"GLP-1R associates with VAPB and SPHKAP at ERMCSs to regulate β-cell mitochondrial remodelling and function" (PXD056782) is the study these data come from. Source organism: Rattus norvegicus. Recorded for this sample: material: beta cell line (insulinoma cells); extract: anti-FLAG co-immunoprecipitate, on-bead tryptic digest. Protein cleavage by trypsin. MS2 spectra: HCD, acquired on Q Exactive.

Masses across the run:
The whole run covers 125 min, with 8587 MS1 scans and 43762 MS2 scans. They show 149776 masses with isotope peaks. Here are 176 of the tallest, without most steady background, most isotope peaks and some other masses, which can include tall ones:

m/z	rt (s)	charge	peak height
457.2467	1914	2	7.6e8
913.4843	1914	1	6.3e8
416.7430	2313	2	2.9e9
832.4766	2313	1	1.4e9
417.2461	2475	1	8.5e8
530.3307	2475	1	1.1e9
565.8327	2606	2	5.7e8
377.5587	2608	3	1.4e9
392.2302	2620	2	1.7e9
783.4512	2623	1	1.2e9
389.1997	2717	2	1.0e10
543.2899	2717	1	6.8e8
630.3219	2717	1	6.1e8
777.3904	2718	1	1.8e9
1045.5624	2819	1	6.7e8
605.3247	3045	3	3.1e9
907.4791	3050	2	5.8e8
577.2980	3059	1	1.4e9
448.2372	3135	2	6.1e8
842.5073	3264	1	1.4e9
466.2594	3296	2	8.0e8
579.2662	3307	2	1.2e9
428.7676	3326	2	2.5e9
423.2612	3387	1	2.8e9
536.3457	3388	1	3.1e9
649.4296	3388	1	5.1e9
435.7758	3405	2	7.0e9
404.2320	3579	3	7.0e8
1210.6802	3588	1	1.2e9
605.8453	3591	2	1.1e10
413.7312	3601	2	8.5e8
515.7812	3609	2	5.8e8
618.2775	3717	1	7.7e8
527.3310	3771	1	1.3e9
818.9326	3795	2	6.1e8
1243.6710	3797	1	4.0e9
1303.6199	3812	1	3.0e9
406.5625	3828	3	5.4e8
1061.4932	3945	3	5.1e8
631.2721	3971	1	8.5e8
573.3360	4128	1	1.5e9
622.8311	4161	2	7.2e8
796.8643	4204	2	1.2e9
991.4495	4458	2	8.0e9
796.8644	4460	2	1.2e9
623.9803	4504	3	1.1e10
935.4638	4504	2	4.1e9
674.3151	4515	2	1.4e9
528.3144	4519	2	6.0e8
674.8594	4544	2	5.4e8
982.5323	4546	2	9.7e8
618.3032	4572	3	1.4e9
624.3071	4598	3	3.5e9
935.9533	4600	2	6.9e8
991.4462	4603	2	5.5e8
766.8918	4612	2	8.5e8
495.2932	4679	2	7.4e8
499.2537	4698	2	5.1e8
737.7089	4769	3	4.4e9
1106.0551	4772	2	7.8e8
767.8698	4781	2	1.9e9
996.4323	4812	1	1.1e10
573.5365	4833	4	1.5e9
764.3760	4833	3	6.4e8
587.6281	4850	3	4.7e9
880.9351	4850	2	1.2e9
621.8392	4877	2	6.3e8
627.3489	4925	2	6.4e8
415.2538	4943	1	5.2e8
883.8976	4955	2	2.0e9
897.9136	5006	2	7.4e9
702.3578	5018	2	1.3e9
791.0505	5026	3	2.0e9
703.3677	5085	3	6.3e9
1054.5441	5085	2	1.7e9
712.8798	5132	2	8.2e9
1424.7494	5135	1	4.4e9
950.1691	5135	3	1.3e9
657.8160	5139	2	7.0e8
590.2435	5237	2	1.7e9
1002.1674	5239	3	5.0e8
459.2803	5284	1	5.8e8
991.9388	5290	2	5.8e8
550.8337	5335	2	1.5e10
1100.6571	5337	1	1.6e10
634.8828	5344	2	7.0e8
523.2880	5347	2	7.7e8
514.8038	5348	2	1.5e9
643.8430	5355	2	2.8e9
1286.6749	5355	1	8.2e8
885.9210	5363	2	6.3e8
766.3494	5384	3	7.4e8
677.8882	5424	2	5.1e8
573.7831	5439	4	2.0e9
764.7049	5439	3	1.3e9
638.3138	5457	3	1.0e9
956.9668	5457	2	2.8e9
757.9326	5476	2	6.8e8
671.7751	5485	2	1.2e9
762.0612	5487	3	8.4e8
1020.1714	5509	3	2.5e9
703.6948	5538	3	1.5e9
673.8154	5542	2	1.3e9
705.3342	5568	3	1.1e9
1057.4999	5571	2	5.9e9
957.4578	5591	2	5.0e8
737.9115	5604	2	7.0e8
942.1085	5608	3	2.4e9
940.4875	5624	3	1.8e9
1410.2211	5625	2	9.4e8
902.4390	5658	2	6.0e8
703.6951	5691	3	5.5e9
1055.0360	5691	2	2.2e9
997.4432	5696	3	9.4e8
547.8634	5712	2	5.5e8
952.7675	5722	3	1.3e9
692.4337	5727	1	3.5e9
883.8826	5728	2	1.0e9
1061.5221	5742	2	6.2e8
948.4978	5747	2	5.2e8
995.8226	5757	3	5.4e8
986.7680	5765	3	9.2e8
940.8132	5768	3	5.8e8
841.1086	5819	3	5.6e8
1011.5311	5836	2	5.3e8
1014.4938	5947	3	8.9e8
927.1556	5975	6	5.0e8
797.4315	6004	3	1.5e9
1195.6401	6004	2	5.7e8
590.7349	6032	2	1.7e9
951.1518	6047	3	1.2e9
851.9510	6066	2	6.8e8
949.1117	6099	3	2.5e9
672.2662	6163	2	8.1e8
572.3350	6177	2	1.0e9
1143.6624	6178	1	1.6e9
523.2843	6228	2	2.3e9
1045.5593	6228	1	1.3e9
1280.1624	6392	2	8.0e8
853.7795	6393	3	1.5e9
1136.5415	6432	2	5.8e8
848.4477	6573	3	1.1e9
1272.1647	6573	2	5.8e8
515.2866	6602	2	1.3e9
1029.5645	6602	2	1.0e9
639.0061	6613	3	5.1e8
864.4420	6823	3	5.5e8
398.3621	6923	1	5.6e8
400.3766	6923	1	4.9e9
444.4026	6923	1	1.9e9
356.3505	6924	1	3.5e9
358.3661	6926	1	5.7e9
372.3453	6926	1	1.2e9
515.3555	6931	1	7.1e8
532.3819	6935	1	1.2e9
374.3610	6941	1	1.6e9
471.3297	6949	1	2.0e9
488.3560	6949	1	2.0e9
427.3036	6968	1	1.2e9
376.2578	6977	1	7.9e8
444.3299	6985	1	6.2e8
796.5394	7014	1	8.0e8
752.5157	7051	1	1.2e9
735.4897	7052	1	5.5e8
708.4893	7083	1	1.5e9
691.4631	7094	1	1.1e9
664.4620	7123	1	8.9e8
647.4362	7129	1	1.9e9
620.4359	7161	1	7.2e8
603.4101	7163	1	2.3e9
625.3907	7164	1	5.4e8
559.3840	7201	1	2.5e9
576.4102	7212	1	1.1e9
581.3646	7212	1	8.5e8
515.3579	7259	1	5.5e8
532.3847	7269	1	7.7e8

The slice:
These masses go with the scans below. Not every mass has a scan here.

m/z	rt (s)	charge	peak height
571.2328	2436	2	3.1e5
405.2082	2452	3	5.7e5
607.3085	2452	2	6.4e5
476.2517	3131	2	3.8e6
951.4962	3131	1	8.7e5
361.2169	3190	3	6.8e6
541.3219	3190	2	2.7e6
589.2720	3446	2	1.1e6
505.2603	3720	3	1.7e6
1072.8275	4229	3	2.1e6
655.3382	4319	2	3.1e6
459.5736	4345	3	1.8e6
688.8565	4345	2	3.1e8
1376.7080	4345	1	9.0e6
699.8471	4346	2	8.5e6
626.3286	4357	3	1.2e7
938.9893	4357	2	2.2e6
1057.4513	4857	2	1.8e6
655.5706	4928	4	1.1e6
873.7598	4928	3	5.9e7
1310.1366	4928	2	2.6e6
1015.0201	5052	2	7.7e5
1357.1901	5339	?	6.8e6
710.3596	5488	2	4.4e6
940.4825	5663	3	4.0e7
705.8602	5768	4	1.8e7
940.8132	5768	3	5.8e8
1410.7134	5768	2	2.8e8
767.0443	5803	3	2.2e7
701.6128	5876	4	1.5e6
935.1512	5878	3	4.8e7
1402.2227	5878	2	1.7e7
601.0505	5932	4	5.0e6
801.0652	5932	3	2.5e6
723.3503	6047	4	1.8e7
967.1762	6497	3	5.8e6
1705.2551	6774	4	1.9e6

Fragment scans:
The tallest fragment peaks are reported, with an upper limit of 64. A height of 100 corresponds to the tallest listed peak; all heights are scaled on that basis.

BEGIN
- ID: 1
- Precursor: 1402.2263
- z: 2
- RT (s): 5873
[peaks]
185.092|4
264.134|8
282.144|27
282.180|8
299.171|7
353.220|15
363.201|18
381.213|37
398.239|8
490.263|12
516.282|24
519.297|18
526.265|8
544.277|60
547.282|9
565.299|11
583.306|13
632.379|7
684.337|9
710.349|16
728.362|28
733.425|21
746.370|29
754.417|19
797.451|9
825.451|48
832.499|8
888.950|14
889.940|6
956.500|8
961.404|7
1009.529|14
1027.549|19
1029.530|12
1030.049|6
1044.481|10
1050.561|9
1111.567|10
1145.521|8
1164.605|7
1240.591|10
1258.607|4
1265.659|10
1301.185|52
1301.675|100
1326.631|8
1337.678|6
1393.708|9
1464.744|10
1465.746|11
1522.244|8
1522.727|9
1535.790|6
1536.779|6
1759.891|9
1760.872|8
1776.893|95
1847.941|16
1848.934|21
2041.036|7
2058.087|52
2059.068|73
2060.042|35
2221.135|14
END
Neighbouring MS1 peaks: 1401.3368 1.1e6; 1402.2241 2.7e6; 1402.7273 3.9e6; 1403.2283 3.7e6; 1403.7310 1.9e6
Annotation: 519.297 is y5 | 632.379 is y6 +L | 733.425 is y7 +T | 832.499 is y8 +V | 1050.561 is y10 +SM | 1164.605 is y11 +N | 1265.659 is y12 +T | 1393.708 is y13 +Q | 1464.744 is y14 +A | 1535.790 is y15 +A | 1776.893 is y18 +PGS | 888.950 is y18++ | 1847.941 is y19 +A | 2058.087 is y21 +PL | 1029.530 is y21++ | 2221.135 is y22 +Y | 1301.185 is y26++ | 583.306 is b6 | 746.370 is b7 +Y | 956.500 is b9 +PL | 1027.549 is b10 +A | 1759.891 is y18-NH3 | 2041.036 is y21-NH3 | 185.092 is b2-H2O | 282.144 is b3-H2O | 565.299 is b6-H2O | 728.362 is b7-H2O | 1009.529 is b10-H2O | 282.180 is int PLA | 381.213 is int PPSV | 544.277 is int PPSVY | 1301.675 is y26++ M+1 | 1465.746 is y14 M+1 | 1848.934 is y19 M+1
Proposed peptide: TTPPSVYPLAPGSAAQTNSMVTLGCLVK
Match probability: 0.99
Other possibilities: n/a

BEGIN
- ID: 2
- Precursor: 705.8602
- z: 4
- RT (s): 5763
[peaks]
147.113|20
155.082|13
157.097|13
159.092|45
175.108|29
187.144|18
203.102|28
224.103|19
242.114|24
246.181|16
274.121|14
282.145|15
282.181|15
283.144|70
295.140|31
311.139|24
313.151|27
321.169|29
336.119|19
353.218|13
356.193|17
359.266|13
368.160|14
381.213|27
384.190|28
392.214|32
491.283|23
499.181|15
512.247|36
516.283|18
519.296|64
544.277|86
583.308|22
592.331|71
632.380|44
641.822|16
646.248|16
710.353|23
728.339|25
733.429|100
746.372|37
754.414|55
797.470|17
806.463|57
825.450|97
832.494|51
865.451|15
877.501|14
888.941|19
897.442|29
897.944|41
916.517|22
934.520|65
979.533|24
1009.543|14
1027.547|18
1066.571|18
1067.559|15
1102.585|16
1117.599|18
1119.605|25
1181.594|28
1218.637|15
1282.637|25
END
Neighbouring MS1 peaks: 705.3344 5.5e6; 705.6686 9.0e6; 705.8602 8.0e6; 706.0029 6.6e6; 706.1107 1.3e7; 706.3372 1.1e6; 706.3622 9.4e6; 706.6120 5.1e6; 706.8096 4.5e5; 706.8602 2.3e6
Relative to scan 1, the neutral mass is about 16.97 Da heavier. The peaks in common include that scan's b6, b7, b10, y5, y6, y7 and y8. Moved by the same mass, divided by the ion's charge: that scan's y11 to 1181.594, y12 to 1282.637, y18++ to 897.442.
Annotation: 147.113 is y1 +K | 246.181 is y2 +V | 359.266 is y3 +L | 519.296 is y5 +GC | 632.380 is y6 +L | 733.429 is y7 +T | 832.494 is y8 +V | 979.533 is y9 +M[+15.9949] | 1066.571 is y10 +S | 1181.594 is y11 +N[+0.9840] | 1282.637 is y12 +T | 641.822 is y12++ | 897.442 is y18++ | 203.102 is b2 +TT | 583.308 is b6 | 746.372 is b7 +Y | 1027.547 is b10 +PLA | 1117.599 is y11-CH4SO | 1218.637 is y12-CH4SO | 282.145 is b3-H2O | 1009.543 is b10-H2O | 175.108 is a2 | 224.103 is int PGS-H2O | 242.114 is int PGS | 274.121 is int LGC | 282.181 is int PLA | 313.151 is int APGS | 381.213 is int PPSV | 384.190 is int PGSAA | 512.247 is int PGSAAQ | 544.277 is int PPSVY | 897.944 is y18++ M+1
Proposed peptide: TTPPSVYPLAPGSAAQTN[+0.9840]SM[+15.9949]VTLGCLVK
Match probability: 0.95
Other possibilities: n/a

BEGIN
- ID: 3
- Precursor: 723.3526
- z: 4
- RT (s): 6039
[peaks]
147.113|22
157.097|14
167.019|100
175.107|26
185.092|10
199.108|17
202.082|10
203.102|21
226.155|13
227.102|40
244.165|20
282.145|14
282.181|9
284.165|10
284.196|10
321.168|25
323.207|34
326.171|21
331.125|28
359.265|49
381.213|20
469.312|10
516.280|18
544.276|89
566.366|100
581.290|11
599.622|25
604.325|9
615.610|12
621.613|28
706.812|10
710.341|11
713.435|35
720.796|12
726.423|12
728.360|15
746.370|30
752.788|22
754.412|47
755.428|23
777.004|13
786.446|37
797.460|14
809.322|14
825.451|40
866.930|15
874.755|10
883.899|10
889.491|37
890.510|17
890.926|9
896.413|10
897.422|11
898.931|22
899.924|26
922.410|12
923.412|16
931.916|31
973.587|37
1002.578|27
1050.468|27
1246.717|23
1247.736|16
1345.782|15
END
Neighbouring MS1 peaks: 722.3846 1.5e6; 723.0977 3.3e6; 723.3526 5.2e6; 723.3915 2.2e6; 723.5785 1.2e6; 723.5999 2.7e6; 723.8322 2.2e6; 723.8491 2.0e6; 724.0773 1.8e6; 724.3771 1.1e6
Annotation: 147.113 is y1 +K | 199.108 is y3++ +YS | 544.276 is y4 +F | 321.168 is y5++ +P | 754.412 is y6 +L
Proposed peptide: FAIYETMRDYMTKDSQGPLPFYSK as its M+2 isotope
Match probability: 0.30
Other possibilities: something else (confidence 0.70)

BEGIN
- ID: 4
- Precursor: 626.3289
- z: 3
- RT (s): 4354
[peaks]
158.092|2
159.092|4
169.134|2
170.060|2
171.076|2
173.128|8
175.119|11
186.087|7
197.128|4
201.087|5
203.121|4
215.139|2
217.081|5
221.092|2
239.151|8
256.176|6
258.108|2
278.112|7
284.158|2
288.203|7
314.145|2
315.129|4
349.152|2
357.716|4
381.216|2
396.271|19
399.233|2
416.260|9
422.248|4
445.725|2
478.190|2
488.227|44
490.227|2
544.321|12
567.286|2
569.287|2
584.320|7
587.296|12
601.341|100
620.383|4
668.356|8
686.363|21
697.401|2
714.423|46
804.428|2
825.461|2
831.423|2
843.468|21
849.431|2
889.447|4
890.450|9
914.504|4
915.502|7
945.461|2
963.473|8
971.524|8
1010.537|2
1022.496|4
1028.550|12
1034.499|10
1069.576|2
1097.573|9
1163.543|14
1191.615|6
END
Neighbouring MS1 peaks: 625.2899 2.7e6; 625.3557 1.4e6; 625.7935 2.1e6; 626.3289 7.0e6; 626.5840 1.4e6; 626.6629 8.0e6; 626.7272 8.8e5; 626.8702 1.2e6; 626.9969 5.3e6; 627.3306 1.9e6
Annotation: 175.119 is y1 +R | 288.203 is y2 +I | 416.260 is y3 +Q | 544.321 is y4 +Q | 601.341 is y5 +G | 714.423 is y6 +I | 357.716 is y6++ | 843.468 is y7 +E | 914.504 is y8 +A | 971.524 is y9 +G | 1028.550 is y10 +G | 1191.615 is y11 +Y | 889.447 is y16++ | 256.176 is b2 +VR | 488.227 is b4 +PC[+31.9898] | 587.296 is b5 +V | 686.363 is b6 +V | 849.431 is b7 +Y | 963.473 is b9 +GG | 1034.499 is b10 +A | 1163.543 is b11 +E | 158.092 is y1-NH3 | 399.233 is y3-NH3 | 584.320 is y5-NH3 | 697.401 is y6-NH3 | 825.461 is y7-H2O | 1010.537 is y10-H2O | 239.151 is b2-NH3 | 569.287 is b5-H2O | 668.356 is b6-H2O | 831.423 is b7-H2O | 945.461 is b9-H2O | 186.087 is int GQ | 201.087 is int AE | 221.092 is int YG | 258.108 is int GAE | 278.112 is int YGG | 314.145 is int GQQ | 315.129 is int GGAE | 349.152 is int YGGA
Proposed peptide: VRPC[+31.9898]VVYGGAEIGQQIR
Match probability: 0.90
Other possibilities: n/a

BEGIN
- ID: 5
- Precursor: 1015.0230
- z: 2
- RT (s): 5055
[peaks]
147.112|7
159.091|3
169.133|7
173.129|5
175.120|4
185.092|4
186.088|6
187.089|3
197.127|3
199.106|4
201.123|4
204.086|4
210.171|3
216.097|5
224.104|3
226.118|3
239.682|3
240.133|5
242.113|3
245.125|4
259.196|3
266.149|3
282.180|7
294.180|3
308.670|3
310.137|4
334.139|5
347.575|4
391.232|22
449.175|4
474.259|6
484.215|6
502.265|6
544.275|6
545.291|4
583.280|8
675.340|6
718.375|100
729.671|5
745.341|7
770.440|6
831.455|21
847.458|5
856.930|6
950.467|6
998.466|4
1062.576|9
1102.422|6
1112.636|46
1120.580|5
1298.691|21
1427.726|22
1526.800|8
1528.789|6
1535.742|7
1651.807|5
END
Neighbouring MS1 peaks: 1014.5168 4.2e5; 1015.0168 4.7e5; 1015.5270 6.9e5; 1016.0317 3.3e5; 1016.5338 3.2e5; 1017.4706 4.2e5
Annotation: 147.112 is y1 +K | 294.180 is y2 +F | 391.232 is y3 +P | 718.375 is y6 +PTE | 831.455 is y7 +I | 1112.636 is y10 +PAI | 1298.691 is y12 +GE | 1427.726 is y13 +E | 1526.800 is y14 +V | 186.088 is b2 +AN | 502.265 is y4-H2O | 484.215 is b5-H2O | 583.280 is b6-H2O | 173.129 is int TV-CO | 199.106 is int PT | 201.123 is int TV | 216.097 is int NT | 245.125 is int PF | 282.180 is int PAI
Proposed peptide: ANNTTVEGEPAIIPTEPFK as its M+1 isotope
Match probability: 0.99
Other possibilities: n/a

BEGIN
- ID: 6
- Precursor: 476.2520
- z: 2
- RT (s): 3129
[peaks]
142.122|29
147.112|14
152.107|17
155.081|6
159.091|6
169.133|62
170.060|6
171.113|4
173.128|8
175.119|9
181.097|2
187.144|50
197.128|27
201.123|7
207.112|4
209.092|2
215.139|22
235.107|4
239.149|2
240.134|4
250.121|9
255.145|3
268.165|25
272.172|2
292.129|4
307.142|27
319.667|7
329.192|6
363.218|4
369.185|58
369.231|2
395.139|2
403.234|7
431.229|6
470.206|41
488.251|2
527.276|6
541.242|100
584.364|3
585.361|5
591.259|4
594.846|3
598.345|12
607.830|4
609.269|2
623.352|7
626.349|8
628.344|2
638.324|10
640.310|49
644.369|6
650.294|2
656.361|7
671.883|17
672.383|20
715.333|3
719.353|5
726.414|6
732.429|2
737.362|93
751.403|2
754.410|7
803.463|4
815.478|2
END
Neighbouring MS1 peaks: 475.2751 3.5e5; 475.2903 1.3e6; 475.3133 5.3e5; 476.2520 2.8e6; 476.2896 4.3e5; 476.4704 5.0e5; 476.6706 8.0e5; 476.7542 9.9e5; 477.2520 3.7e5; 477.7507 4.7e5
Annotation: 147.112 is y1 +K | 250.121 is y2 +C | 307.142 is y3 +G | 470.206 is y4 +Y | 541.242 is y5 +A | 640.310 is y6 +V | 737.362 is y7 +P | 369.185 is y7++ | 215.139 is b2 +LT | 197.128 is b2-H2O | 187.144 is a2 | 171.113 is int VA | 207.112 is int AY-CO | 235.107 is int AY | 268.165 is int PVA | 292.129 is int AYG | 395.139 is int AYGC | 431.229 is int PVAY | 488.251 is int PVAYG | 591.259 is int PVAYGC
Proposed peptide: LTPVAYGCK
Match probability: 0.99
Other possibilities: n/a

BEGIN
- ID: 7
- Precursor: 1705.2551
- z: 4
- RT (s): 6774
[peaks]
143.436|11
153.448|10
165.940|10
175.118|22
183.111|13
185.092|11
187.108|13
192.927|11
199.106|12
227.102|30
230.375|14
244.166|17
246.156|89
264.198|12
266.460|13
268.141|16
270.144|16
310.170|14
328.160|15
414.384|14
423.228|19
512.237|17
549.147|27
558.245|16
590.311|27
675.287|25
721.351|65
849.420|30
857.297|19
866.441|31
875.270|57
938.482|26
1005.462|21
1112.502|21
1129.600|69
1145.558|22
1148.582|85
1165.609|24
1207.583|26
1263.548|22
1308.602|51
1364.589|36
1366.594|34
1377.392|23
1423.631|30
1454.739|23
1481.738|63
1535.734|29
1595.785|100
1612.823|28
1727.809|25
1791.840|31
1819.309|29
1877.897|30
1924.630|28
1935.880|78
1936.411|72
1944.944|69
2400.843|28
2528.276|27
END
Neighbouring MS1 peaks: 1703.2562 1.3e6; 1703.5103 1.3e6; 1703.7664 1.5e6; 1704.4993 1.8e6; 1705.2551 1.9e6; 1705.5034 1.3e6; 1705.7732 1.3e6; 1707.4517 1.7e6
Annotation: none
Proposed peptide: no confident match

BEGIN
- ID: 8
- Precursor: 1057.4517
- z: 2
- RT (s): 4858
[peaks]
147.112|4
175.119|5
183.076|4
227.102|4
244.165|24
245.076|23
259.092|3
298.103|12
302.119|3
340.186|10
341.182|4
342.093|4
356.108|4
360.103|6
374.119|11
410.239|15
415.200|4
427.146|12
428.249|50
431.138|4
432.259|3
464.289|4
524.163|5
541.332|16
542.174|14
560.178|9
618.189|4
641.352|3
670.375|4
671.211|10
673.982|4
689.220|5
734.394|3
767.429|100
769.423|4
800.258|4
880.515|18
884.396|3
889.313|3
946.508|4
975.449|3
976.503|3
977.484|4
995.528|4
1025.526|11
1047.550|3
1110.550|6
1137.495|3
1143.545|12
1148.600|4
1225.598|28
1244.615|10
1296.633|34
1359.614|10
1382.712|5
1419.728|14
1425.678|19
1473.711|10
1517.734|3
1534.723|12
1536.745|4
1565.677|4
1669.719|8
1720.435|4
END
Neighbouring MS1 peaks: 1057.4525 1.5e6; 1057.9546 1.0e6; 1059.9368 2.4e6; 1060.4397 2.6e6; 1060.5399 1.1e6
Annotation: 147.112 is y1 +K | 244.165 is y2 +P | 428.249 is y4 +PS | 541.332 is y5 +L | 670.375 is y6 +E | 767.429 is y7 +P | 880.515 is y8 +I | 995.528 is y9 +D | 1110.550 is y10 +D | 1225.598 is y11 +D | 1296.633 is y12 +A | 1425.678 is y13 +E | 1669.719 is y15 +DE | 560.178 is b5 | 689.220 is b6 +E | 889.313 is b8 +EA | 410.239 is y4-H2O | 183.076 is b2-H2O | 298.103 is b3-H2O | 427.146 is b4-H2O | 542.174 is b5-H2O | 671.211 is b6-H2O | 800.258 is b7-H2O | 227.102 is int PE | 245.076 is int DE | 259.092 is int EE | 340.186 is int IPE | 342.093 is int DED-H2O | 356.108 is int EDE-H2O | 360.103 is int DED | 374.119 is int EDE | 431.138 is int ADED
Proposed peptide: EADEDEEADDDIPELPSPK
Match probability: 0.99
Other possibilities: n/a

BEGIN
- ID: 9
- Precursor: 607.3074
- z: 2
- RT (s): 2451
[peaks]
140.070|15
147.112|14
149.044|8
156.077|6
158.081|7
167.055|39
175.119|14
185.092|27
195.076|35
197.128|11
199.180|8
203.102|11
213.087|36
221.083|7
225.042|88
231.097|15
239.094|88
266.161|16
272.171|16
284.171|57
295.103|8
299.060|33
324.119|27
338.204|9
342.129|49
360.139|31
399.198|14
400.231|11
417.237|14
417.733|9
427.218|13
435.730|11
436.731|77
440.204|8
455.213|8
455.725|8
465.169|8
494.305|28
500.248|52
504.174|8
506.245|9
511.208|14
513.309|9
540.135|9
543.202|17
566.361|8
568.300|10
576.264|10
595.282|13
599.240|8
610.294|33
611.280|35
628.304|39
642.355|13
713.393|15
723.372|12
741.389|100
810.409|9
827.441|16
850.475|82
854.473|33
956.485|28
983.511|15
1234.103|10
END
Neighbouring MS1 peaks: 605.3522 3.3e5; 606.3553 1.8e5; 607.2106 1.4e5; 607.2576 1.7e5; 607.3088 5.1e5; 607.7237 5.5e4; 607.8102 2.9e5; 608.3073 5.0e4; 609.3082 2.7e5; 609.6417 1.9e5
Annotation: 147.112 is y1 +K | 284.171 is y2 +H | 399.198 is y3 +D | 500.248 is y4 +T | 628.304 is y5 +Q | 741.389 is y6 +L | 854.473 is y7 +I | 983.511 is y8 +E | 231.097 is b2 +ET | 360.139 is b3 +E | 266.161 is y2-H2O | 610.294 is y5-H2O | 611.280 is y5-NH3 | 723.372 is y6-H2O | 213.087 is b2-H2O | 342.129 is b3-H2O | 455.213 is b4-H2O | 568.300 is b5-H2O | 203.102 is a2
Proposed peptide: ETEILQTDHK
Match probability: 0.99
Other possibilities: n/a

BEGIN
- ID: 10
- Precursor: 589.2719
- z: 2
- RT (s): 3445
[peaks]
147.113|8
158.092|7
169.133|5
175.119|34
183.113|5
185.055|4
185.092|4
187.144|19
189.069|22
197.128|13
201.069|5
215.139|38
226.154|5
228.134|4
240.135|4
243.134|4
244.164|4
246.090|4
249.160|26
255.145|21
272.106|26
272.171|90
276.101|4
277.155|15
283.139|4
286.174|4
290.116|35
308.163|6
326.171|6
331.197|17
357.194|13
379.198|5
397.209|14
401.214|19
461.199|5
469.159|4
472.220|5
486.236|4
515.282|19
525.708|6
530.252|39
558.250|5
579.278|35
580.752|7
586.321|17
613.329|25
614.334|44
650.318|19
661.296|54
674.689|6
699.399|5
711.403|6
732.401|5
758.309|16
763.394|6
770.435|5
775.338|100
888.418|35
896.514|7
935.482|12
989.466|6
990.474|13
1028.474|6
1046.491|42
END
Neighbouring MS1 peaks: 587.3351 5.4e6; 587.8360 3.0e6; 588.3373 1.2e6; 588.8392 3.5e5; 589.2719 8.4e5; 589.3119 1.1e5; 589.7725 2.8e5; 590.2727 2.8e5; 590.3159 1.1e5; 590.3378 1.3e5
Annotation: 175.119 is y1 +R | 272.171 is y2 +P | 401.214 is y3 +E | 530.252 is y4 +E | 661.296 is y5 +M | 775.338 is y6 +N | 888.418 is y7 +L | 989.466 is y8 +T | 1046.491 is y9 +G | 189.069 is b2 +MG | 290.116 is b3 +T | 158.092 is y1-NH3 | 255.145 is y2-NH3 | 758.309 is y6-NH3 | 486.236 is y8-H2O++ | 1028.474 is y9-H2O | 272.106 is b3-H2O | 580.752 is prec-NH3++ | 187.144 is int TL-CO | 197.128 is int TL-H2O | 215.139 is int TL | 228.134 is int LN | 246.090 is int NM
Proposed peptide: MGTLNMEEPR
Match probability: 0.99
Other possibilities: n/a

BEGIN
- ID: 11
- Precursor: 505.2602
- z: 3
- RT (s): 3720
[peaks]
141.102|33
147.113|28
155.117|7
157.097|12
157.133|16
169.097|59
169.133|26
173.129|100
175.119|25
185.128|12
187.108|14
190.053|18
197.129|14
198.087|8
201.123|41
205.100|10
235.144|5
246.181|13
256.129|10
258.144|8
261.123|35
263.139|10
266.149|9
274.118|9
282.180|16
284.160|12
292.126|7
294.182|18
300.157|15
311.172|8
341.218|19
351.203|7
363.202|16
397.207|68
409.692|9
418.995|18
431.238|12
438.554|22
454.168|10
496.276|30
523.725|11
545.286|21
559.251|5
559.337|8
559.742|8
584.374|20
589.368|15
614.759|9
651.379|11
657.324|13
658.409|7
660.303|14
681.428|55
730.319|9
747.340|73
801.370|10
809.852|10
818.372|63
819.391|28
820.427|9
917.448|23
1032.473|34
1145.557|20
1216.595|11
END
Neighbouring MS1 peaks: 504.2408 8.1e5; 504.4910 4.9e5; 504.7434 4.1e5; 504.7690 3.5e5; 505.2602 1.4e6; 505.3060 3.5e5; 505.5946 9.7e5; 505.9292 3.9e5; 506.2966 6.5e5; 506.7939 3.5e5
Annotation: 147.113 is y1 +K | 294.182 is y2 +F | 431.238 is y3 +H | 545.286 is y4 +N | 660.303 is y5 +D | 747.340 is y6 +S | 818.372 is y7 +A | 409.692 is y7++ | 917.448 is y8 +V | 1032.473 is y9 +D | 1145.557 is y10 +L | 1216.595 is y11 +A | 657.324 is y12++ +P | 438.554 is y12+++ | 201.123 is b2 +LS | 730.319 is y6-NH3 | 351.203 is b4-H2O | 173.129 is a2 | 256.129 is int SPA | 258.144 is int VAS | 282.180 is int PAL | 300.157 is int ALD | 397.207 is int PALD | 454.168 is int SDNH | 496.276 is int PALDV
Proposed peptide: LSPALDVASDNHFK
Match probability: 0.99
Other possibilities: n/a

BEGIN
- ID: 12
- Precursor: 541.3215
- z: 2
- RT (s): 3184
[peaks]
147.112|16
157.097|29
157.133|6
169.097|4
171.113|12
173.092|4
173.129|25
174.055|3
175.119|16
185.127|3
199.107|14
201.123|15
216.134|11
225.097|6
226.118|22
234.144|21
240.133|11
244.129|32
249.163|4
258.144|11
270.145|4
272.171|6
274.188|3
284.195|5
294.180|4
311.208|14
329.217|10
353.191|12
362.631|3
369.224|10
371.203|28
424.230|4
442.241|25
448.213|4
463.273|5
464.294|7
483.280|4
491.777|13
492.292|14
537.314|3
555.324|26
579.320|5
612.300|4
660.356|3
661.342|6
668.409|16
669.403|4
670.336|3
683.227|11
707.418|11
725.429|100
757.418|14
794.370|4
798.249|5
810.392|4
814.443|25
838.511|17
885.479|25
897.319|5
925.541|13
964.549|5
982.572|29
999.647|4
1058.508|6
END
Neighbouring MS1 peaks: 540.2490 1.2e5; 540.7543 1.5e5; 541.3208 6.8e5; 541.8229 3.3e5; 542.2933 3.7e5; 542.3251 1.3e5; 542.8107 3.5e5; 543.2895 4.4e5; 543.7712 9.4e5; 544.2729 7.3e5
Annotation: 147.112 is y1 +K | 234.144 is y2 +S | 371.203 is y3 +H | 442.241 is y4 +A | 555.324 is y5 +L | 668.409 is y6 +L | 725.429 is y7 +G | 838.511 is y8 +L | 925.541 is y9 +S | 463.273 is y9++ | 982.572 is y10 +G | 157.097 is b2 +VG | 244.129 is b3 +S | 353.191 is y3-H2O | 424.230 is y4-H2O | 537.314 is y5-H2O | 707.418 is y7-H2O | 964.549 is y10-H2O | 483.280 is y10-NH3++ | 226.118 is b3-H2O | 216.134 is a3 | 157.133 is int LA-CO | 171.113 is int LG | 173.129 is int SL-CO | 185.127 is int LA | 201.123 is int SL | 225.097 is int HS | 240.133 is int GSL-H2O | 258.144 is int GSL | 284.195 is int LGL
Proposed peptide: VGSLGLLAHSK
Match probability: 0.99
Other possibilities: n/a

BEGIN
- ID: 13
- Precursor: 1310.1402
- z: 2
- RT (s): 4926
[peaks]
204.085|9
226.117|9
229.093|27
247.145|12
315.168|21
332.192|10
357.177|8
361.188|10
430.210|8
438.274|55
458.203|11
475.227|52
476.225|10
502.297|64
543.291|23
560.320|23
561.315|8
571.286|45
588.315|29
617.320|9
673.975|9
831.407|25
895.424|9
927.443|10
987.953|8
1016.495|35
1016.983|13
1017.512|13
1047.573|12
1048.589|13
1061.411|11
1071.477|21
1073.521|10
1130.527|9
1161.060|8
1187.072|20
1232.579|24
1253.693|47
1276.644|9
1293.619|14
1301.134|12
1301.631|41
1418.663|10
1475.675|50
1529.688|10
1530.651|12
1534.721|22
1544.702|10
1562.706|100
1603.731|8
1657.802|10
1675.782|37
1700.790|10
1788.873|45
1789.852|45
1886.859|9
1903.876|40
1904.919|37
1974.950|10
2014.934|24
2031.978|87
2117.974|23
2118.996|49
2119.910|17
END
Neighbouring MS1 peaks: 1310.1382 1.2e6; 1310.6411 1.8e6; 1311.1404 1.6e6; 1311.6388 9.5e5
Annotation: 332.192 is y3 +QGK | 502.297 is y5 +GL | 617.320 is y6 +D | 1016.495 is y9 +NRE | 1232.579 is y11 +SE | 1418.663 is y13 +GE | 1475.675 is y14 +G | 1562.706 is y15 +S | 1675.782 is y16 +L | 1788.873 is y17 +L | 1903.876 is y18 +D | 1974.950 is y19 +A | 987.953 is y19++ | 2031.978 is y20 +G | 1187.072 is y23++ +NNI | 247.145 is b2 +VF | 361.188 is b3 +N | 475.227 is b4 +N | 588.315 is b5 +I | 831.407 is b8 +GAD | 1603.731 is b16 | 2117.974 is b20 | 315.168 is y3-NH3 | 1544.702 is y15-H2O | 1657.802 is y16-H2O | 1886.859 is y18-NH3 | 2014.934 is y20-NH3 | 458.203 is b4-NH3 | 571.286 is b5-NH3 | 927.443 is b9-NH3 | 1700.790 is b17-NH3 | 560.320 is a5 | 1301.134 is prec-H2O++ | 1301.631 is prec-NH3++ | 229.093 is int NN | 357.177 is int IGAD
Proposed peptide: VFNNIGADLLSGGESENREDGLQGK
Match probability: 0.99
Other possibilities: n/a

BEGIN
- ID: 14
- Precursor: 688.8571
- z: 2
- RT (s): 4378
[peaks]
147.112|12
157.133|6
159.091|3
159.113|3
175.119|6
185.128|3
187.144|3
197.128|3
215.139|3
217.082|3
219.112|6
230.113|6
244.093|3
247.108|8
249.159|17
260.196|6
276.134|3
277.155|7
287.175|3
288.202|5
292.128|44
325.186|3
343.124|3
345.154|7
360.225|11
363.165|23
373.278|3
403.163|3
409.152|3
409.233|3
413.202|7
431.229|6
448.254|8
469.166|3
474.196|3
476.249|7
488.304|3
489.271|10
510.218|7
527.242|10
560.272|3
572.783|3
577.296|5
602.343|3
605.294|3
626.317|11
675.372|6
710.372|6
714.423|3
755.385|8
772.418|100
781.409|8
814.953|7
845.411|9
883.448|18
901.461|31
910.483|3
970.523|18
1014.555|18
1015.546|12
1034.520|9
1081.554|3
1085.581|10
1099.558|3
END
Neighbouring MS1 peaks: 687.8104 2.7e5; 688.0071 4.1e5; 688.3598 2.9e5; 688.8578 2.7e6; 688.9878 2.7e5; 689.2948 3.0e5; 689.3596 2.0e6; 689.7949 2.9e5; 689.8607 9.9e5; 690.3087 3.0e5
Annotation: 147.112 is y1 +K | 360.225 is y3 +NV | 489.271 is y4 +E | 675.372 is y6 +SV | 772.418 is y7 +P | 901.461 is y8 +E | 1014.555 is y9 +L | 1085.581 is y10 +A | 292.128 is b3 +SGF | 363.165 is b4 +A | 476.249 is b5 +L | 605.294 is b6 +E | 755.385 is y7-NH3 | 883.448 is y8-H2O | 345.154 is b4-H2O | 448.254 is a5 | 577.296 is a6 | 157.133 is int AL-CO | 185.128 is int AL | 219.112 is int FA | 244.093 is int EN | 276.134 is int GFA | 413.202 is int EPSV | 527.242 is int PSVEN | 626.317 is int PSVENV
Proposed peptide: SGFALEPSVENVK
Match probability: 0.99
Other possibilities: n/a

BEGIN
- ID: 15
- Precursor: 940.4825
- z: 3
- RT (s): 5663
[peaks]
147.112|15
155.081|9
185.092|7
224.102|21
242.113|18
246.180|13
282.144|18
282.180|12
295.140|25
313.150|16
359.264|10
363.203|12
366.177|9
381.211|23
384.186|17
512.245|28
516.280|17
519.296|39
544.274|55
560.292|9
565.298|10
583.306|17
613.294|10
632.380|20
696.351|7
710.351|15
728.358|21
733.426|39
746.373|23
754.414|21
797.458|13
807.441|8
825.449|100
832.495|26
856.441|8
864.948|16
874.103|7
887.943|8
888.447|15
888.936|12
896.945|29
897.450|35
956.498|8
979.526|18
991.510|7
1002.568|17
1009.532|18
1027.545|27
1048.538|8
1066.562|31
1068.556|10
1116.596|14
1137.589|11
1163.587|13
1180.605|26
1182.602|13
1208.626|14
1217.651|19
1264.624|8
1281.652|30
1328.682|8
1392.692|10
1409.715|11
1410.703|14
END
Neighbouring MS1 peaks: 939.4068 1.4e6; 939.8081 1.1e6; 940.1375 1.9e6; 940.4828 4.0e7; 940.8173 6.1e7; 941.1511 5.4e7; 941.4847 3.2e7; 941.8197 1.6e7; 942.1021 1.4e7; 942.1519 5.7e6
Relative to scan 2, this peptide measures about 0.99 Da lighter. The peaks in common include scan 2's y2, y3, y5, y6, y7, y8, y9 and y10. Shifted by that mass, divided by the ion's charge: that scan's y11 to 1180.605, y12 to 1281.652, y18++ to 896.945.
Annotation: 147.112 is y1 +K | 246.180 is y2 +V | 359.264 is y3 +L | 519.296 is y5 +GC | 632.380 is y6 +L | 733.426 is y7 +T | 832.495 is y8 +V | 979.526 is y9 +M[+15.9949] | 1066.562 is y10 +S | 1180.605 is y11 +N | 1281.652 is y12 +T | 1409.715 is y13 +Q | 896.945 is y18++ | 583.306 is b6 | 746.373 is b7 +Y | 956.498 is b9 +PL | 1027.545 is b10 +A | 1410.703 is b15 | 1002.568 is y10-CH4SO | 1048.538 is y10-H2O | 1217.651 is y12-CH4SO | 1264.624 is y12-NH3 | 696.351 is y13-H2O++ | 864.948 is y18-CH4SO++ | 887.943 is y18-H2O++ | 888.447 is y18-NH3++ | 185.092 is b2-H2O | 282.144 is b3-H2O | 565.298 is b6-H2O | 728.358 is b7-H2O | 1009.532 is b10-H2O | 155.081 is int PG | 224.102 is int PGS-H2O | 242.113 is int PGS | 282.180 is int PLA | 313.150 is int APGS | 381.211 is int PPSV | 384.186 is int PGSAA | 512.245 is int PGSAAQ | 544.274 is int PPSVY | 897.450 is y18++ M+1
Proposed peptide: TTPPSVYPLAPGSAAQTNSM[+15.9949]VTLGCLVK
Match probability: 0.99
Other possibilities: n/a

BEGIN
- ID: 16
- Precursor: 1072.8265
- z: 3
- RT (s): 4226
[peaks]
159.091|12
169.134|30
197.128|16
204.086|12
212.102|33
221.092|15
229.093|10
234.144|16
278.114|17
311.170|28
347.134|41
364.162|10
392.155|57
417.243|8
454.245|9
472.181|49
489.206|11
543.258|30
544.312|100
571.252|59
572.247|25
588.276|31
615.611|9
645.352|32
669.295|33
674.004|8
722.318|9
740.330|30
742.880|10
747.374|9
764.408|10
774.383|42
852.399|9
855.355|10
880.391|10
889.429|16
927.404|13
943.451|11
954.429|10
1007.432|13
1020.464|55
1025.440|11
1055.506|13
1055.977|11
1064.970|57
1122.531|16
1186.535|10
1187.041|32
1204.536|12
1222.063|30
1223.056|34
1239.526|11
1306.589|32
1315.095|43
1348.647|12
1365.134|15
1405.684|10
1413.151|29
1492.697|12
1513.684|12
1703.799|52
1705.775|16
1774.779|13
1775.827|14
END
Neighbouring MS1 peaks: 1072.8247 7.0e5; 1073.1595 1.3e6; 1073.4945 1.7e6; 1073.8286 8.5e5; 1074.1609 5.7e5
Annotation: 234.144 is y2 +SK | 544.312 is y5 +PNV | 645.352 is y6 +T | 889.429 is y8 +DE | 1020.464 is y9 +M | 1348.647 is y12 +SQI | 1492.697 is y14 +GS | 1703.799 is y16 +PN | 852.399 is y16++ | 1186.535 is y23++ | 1315.095 is y25++ +WA | 1413.151 is y27++ +PV | 221.092 is b2 +YG | 278.114 is b3 +G | 392.155 is b4 +N | 489.206 is b5 +P | 588.276 is b6 +V | 1513.684 is b15 | 1222.063 is b24++ | 1306.589 is y25-NH3++ | 472.181 is b5-NH3 | 571.252 is b6-NH3 | 364.162 is a4 | 169.134 is int PV-CO | 197.128 is int PV | 212.102 is int NP | 229.093 is int GGN | 311.170 is int NPV | 454.245 is int PVWA | 159.091 is imm(W)
Proposed peptide: YGGNPVWASASTHNAPNGSSQIMDETPNVSK
Match probability: 0.99
Other possibilities: n/a

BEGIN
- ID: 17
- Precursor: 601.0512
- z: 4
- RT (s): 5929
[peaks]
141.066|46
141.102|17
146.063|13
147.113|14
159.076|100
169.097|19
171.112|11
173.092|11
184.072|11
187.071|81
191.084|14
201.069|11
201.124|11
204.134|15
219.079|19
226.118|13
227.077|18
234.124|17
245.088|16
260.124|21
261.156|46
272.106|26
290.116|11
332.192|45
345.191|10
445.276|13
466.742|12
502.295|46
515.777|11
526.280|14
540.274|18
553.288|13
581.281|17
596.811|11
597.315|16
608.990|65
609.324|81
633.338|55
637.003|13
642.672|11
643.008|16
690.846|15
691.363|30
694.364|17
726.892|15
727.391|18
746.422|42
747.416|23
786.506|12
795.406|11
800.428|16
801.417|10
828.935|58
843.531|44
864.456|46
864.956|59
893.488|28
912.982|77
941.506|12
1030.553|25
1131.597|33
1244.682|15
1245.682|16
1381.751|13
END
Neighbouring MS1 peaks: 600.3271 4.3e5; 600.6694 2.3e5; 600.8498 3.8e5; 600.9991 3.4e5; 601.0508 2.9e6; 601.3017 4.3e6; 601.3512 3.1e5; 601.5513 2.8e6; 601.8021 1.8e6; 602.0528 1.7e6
Annotation: 147.113 is y1 +K | 204.134 is y2 +G | 261.156 is y3 +G | 332.192 is y4 +A | 445.276 is y5 +L | 502.295 is y6 +G | 633.338 is y7 +M | 746.422 is y8 +L | 893.488 is y9 +F | 1030.553 is y10 +H | 515.777 is y10++ | 1131.597 is y11 +T | 1244.682 is y12 +L | 1381.751 is y13 +H | 726.892 is y14++ +A | 800.428 is y15++ +F | 828.935 is y16++ +G | 864.456 is y17++ +A | 912.982 is y18++ +P | 608.990 is y18+++ | 642.672 is y19+++ +T | 187.071 is b2 +GE | 159.076 is a2 | 290.116 is a3 | 141.102 is int PA-CO | 169.097 is int PA | 171.112 is int GL | 173.092 is int AT | 191.084 is int MS-CO | 201.069 is int MS-H2O | 219.079 is int MS | 226.118 is int PAG | 260.124 is int SAT | 581.281 is int PAGFAH | 609.324 is y18+++ M+1 | 643.008 is y19+++ M+1 | 727.391 is y14++ M+1 | 864.956 is y17++ M+1 | 1245.682 is y12 M+1
Proposed peptide: GEMSATPAGFAHLTHFLMGLAGGK
Match probability: 0.99
Other possibilities: n/a

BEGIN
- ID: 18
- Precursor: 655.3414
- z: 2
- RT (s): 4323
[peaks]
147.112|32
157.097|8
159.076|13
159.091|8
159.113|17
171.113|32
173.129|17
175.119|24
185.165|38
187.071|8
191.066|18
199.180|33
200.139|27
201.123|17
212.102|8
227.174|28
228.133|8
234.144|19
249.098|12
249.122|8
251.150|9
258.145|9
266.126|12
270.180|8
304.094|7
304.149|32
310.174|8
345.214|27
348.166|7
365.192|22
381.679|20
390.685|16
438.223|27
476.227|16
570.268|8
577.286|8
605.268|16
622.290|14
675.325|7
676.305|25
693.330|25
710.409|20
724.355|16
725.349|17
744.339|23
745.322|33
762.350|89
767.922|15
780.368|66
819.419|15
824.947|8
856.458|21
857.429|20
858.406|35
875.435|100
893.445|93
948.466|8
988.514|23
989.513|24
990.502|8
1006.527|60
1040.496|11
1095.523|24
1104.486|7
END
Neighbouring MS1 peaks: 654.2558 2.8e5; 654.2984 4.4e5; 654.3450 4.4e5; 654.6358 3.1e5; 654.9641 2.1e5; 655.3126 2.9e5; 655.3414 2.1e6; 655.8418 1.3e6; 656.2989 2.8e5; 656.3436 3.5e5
Annotation: 191.066 is y2 +GD | 304.149 is y3 +L | 266.126 is b2 +QH | 365.192 is b3 +V | 622.290 is b5 +QE | 693.330 is b6 +A | 780.368 is b7 +S | 390.685 is b7++ | 893.445 is b8 +I | 1006.527 is b9 +L | 249.098 is b2-NH3 | 348.166 is b3-NH3 | 476.227 is b4-NH3 | 605.268 is b5-NH3 | 675.325 is b6-H2O | 676.305 is b6-NH3 | 762.350 is b7-H2O | 381.679 is b7-H2O++ | 875.435 is b8-H2O | 438.223 is b8-H2O++ | 988.514 is b9-H2O | 159.076 is int AS | 171.113 is int LG | 173.129 is int SI-CO | 199.180 is int IL-CO | 200.139 is int VQ-CO | 201.123 is int SI | 227.174 is int IL | 228.133 is int VQ | 989.513 is b9-H2O M+1
Proposed peptide: QHVQEASILLGD
Match probability: 0.99
Other possibilities: n/a

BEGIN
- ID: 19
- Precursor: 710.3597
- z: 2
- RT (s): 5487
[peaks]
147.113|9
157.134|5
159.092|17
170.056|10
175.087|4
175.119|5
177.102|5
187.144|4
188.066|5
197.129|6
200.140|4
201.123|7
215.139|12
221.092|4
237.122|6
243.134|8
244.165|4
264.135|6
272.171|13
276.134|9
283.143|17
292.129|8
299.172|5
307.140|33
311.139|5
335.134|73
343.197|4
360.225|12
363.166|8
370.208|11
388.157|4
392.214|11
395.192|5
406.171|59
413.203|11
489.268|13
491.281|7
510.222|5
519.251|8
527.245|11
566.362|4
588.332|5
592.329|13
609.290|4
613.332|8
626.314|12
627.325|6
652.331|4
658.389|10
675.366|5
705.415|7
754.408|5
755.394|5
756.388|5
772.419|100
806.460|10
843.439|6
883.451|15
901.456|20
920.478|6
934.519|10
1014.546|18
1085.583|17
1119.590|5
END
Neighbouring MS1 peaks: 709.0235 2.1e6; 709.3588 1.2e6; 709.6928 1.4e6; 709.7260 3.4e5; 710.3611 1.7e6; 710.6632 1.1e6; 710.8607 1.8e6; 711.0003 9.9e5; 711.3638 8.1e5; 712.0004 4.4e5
Against scan 14, the neutral mass is about 43.01 Da heavier. Shared peaks include that scan's y1, y3, y4, y6, y7, y8, y9 and y10. Shifted by that mass: that scan's b3 to 335.134, b4 to 406.171, b5 to 519.251.
Annotation: 147.113 is y1 +K | 360.225 is y3 +NV | 489.268 is y4 +E | 588.332 is y5 +V | 675.366 is y6 +S | 772.419 is y7 +P | 901.456 is y8 +E | 1014.546 is y9 +L | 1085.583 is y10 +A | 188.066 is b2 +[+43.0058]-SG | 335.134 is b3 +F | 406.171 is b4 +A | 519.251 is b5 +L | 343.197 is y3-NH3 | 754.408 is y7-H2O | 755.394 is y7-NH3 | 883.451 is y8-H2O | 170.056 is b2-H2O | 388.157 is b4-H2O | 307.140 is a3 | 215.139 is int LE-CO | 243.134 is int LE | 276.134 is int GFA | 413.203 is int EPSV | 527.245 is int PSVEN | 626.314 is int PSVENV
Proposed peptide: [+43.0058]-SGFALEPSVENVK
Match probability: 0.90
Other possibilities: n/a

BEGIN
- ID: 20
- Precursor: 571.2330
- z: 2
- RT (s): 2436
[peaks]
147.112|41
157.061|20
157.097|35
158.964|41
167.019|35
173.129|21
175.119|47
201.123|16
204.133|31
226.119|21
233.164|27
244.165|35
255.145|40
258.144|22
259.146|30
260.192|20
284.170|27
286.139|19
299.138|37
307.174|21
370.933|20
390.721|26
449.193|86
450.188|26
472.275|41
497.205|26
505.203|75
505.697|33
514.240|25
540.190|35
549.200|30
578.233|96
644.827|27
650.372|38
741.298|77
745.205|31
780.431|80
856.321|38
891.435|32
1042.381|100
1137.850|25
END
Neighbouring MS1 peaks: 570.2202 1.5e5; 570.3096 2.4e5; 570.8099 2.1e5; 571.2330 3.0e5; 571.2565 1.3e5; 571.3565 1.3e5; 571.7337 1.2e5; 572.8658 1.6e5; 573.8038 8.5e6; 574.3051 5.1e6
Annotation: 175.119 is y1 +R | 449.193 is y5 | 578.233 is y6 +E | 741.298 is y7 +Y | 856.321 is y8 +D | 1042.381 is y10 +GE | 157.097 is b2 +VG | 286.139 is b3 +E | 258.144 is a3
Proposed peptide: VGEDYEGGGCR
Match probability: 0.99
Other possibilities: n/a

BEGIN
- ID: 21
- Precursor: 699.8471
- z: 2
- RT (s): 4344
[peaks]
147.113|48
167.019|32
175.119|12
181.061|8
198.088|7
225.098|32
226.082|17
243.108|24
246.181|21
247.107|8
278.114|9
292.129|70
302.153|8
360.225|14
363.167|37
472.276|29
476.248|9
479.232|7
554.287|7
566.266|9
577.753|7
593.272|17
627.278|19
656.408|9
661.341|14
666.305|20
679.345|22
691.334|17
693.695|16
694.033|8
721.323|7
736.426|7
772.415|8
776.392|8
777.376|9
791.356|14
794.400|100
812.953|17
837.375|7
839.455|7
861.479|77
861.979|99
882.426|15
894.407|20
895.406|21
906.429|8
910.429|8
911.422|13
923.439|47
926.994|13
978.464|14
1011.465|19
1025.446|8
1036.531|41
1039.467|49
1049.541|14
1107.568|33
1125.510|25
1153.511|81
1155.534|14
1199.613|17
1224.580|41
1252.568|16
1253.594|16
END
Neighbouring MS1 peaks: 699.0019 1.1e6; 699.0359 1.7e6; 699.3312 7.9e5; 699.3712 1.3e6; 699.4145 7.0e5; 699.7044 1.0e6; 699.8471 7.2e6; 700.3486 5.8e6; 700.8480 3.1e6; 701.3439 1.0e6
Compared with scan 14, the neutral mass is about 21.98 Da heavier. The peaks in common include that scan's b3, b4, b5, y1, y3 and y7. Shifted by that mass: that scan's b6 to 627.278, y8 to 923.439, y9 to 1036.531, y10 to 1107.568.
Annotation: 147.113 is y1 +K | 246.181 is y2 +V | 360.225 is y3 +N | 772.415 is y7 | 923.439 is y8 +E[+21.9819] | 1036.531 is y9 +L | 1107.568 is y10 +A | 554.287 is y10++ | 292.129 is b3 +SGF | 363.167 is b4 +A | 476.248 is b5 +L | 627.278 is b6 +E[+21.9819] | 910.429 is b9 +PSV | 1039.467 is b10 +E | 1153.511 is b11 +N | 1252.568 is b12 +V | 906.429 is y8-NH3 | 882.426 is a9 | 1224.580 is a12 | 691.334 is prec-NH3++
Proposed peptide: SGFALEPSVENVK plus a sodium ion in place of a proton (+21.982 Da), site not determined
Match probability: 0.90
Other possibilities: n/a

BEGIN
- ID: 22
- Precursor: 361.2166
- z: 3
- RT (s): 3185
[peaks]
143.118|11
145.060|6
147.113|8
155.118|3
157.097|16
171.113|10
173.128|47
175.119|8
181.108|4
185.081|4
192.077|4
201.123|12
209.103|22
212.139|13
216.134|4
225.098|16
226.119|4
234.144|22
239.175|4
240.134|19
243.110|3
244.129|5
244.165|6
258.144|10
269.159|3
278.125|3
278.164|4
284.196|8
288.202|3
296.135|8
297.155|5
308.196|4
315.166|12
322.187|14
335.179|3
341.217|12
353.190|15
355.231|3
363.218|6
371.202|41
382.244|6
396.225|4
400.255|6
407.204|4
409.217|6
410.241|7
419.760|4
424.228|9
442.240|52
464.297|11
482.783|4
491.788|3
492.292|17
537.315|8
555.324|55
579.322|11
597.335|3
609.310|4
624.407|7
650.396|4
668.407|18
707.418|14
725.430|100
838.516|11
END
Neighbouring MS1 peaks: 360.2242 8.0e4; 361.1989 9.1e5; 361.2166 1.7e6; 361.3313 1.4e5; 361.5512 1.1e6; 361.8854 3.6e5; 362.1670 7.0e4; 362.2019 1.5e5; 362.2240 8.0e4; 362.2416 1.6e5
Same neutral mass as scan 12, in a different charge state and at about the same time. Shared peaks include scan 12's y1, y2, y3, y4, y5, y6, y7 and y8.
Annotation: 147.113 is y1 +K | 234.144 is y2 +S | 371.202 is y3 +H | 442.240 is y4 +A | 555.324 is y5 +L | 278.164 is y5++ | 668.407 is y6 +L | 725.430 is y7 +G | 363.218 is y7++ | 838.516 is y8 +L | 419.760 is y8++ | 491.788 is y10++ +GS | 157.097 is b2 +VG | 244.129 is b3 +S | 353.190 is y3-H2O | 424.228 is y4-H2O | 537.315 is y5-H2O | 269.159 is y5-H2O++ | 650.396 is y6-H2O | 707.418 is y7-H2O | 482.783 is y10-H2O++ | 226.119 is b3-H2O | 396.225 is b5-H2O | 216.134 is a3 | 143.118 is int LG-CO | 145.060 is int GS | 171.113 is int LG | 173.128 is int SL-CO | 181.108 is int AH-CO | 201.123 is int SL | 209.103 is int AH | 225.098 is int HS | 240.134 is int GSL-H2O | 258.144 is int GSL | 278.125 is int AHS-H2O | 284.196 is int LGL | 296.135 is int AHS | 315.166 is int GSLG | 322.187 is int LAH | 355.231 is int GLLA | 409.217 is int LAHS
Proposed peptide: VGSLGLLAHSK
Match probability: 0.99
Other possibilities: n/a

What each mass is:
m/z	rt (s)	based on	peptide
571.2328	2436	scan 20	VGEDYEGGGCR
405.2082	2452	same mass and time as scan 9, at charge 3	ETEILQTDHK
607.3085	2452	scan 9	ETEILQTDHK
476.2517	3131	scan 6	LTPVAYGCK
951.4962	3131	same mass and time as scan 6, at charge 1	LTPVAYGCK
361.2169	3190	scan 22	VGSLGLLAHSK
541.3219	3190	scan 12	VGSLGLLAHSK
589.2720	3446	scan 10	MGTLNMEEPR
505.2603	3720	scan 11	LSPALDVASDNHFK
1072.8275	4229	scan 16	YGGNPVWASASTHNAPNGSSQIMDETPNVSK
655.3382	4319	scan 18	QHVQEASILLGD
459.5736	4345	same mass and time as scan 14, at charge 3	SGFALEPSVENVK
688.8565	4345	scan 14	SGFALEPSVENVK
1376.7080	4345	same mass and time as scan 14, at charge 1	SGFALEPSVENVK
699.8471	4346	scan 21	SGFALEPSVENVK, carrying a sodium ion in place of a proton (+21.982 Da) at an undetermined site
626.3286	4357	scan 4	VRPC[+31.9898]VVYGGAEIGQQIR
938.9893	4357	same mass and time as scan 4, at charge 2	VRPC[+31.9898]VVYGGAEIGQQIR
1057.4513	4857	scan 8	EADEDEEADDDIPELPSPK
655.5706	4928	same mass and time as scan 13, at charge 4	VFNNIGADLLSGGESENREDGLQGK
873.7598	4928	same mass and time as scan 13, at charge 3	VFNNIGADLLSGGESENREDGLQGK
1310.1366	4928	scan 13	VFNNIGADLLSGGESENREDGLQGK
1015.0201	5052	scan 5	ANNTTVEGEPAIIPTEPFK as its M+1 isotope
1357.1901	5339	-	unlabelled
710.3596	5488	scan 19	[+43.0058]-SGFALEPSVENVK
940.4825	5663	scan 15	TTPPSVYPLAPGSAAQTNSM[+15.9949]VTLGCLVK
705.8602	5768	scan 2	TTPPSVYPLAPGSAAQTN[+0.9840]SM[+15.9949]VTLGCLVK
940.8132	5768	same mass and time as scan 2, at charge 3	TTPPSVYPLAPGSAAQTN[+0.9840]SM[+15.9949]VTLGCLVK
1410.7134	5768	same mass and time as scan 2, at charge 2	TTPPSVYPLAPGSAAQTN[+0.9840]SM[+15.9949]VTLGCLVK
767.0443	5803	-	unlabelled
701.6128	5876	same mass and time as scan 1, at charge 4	TTPPSVYPLAPGSAAQTNSMVTLGCLVK
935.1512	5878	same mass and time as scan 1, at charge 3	TTPPSVYPLAPGSAAQTNSMVTLGCLVK
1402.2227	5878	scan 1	TTPPSVYPLAPGSAAQTNSMVTLGCLVK
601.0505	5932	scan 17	GEMSATPAGFAHLTHFLMGLAGGK
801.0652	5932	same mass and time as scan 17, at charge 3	GEMSATPAGFAHLTHFLMGLAGGK
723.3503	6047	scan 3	FAIYETMRDYMTKDSQGPLPFYSK as its M+2 isotope (only a guess)
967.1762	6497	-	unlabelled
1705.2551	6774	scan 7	unlabelled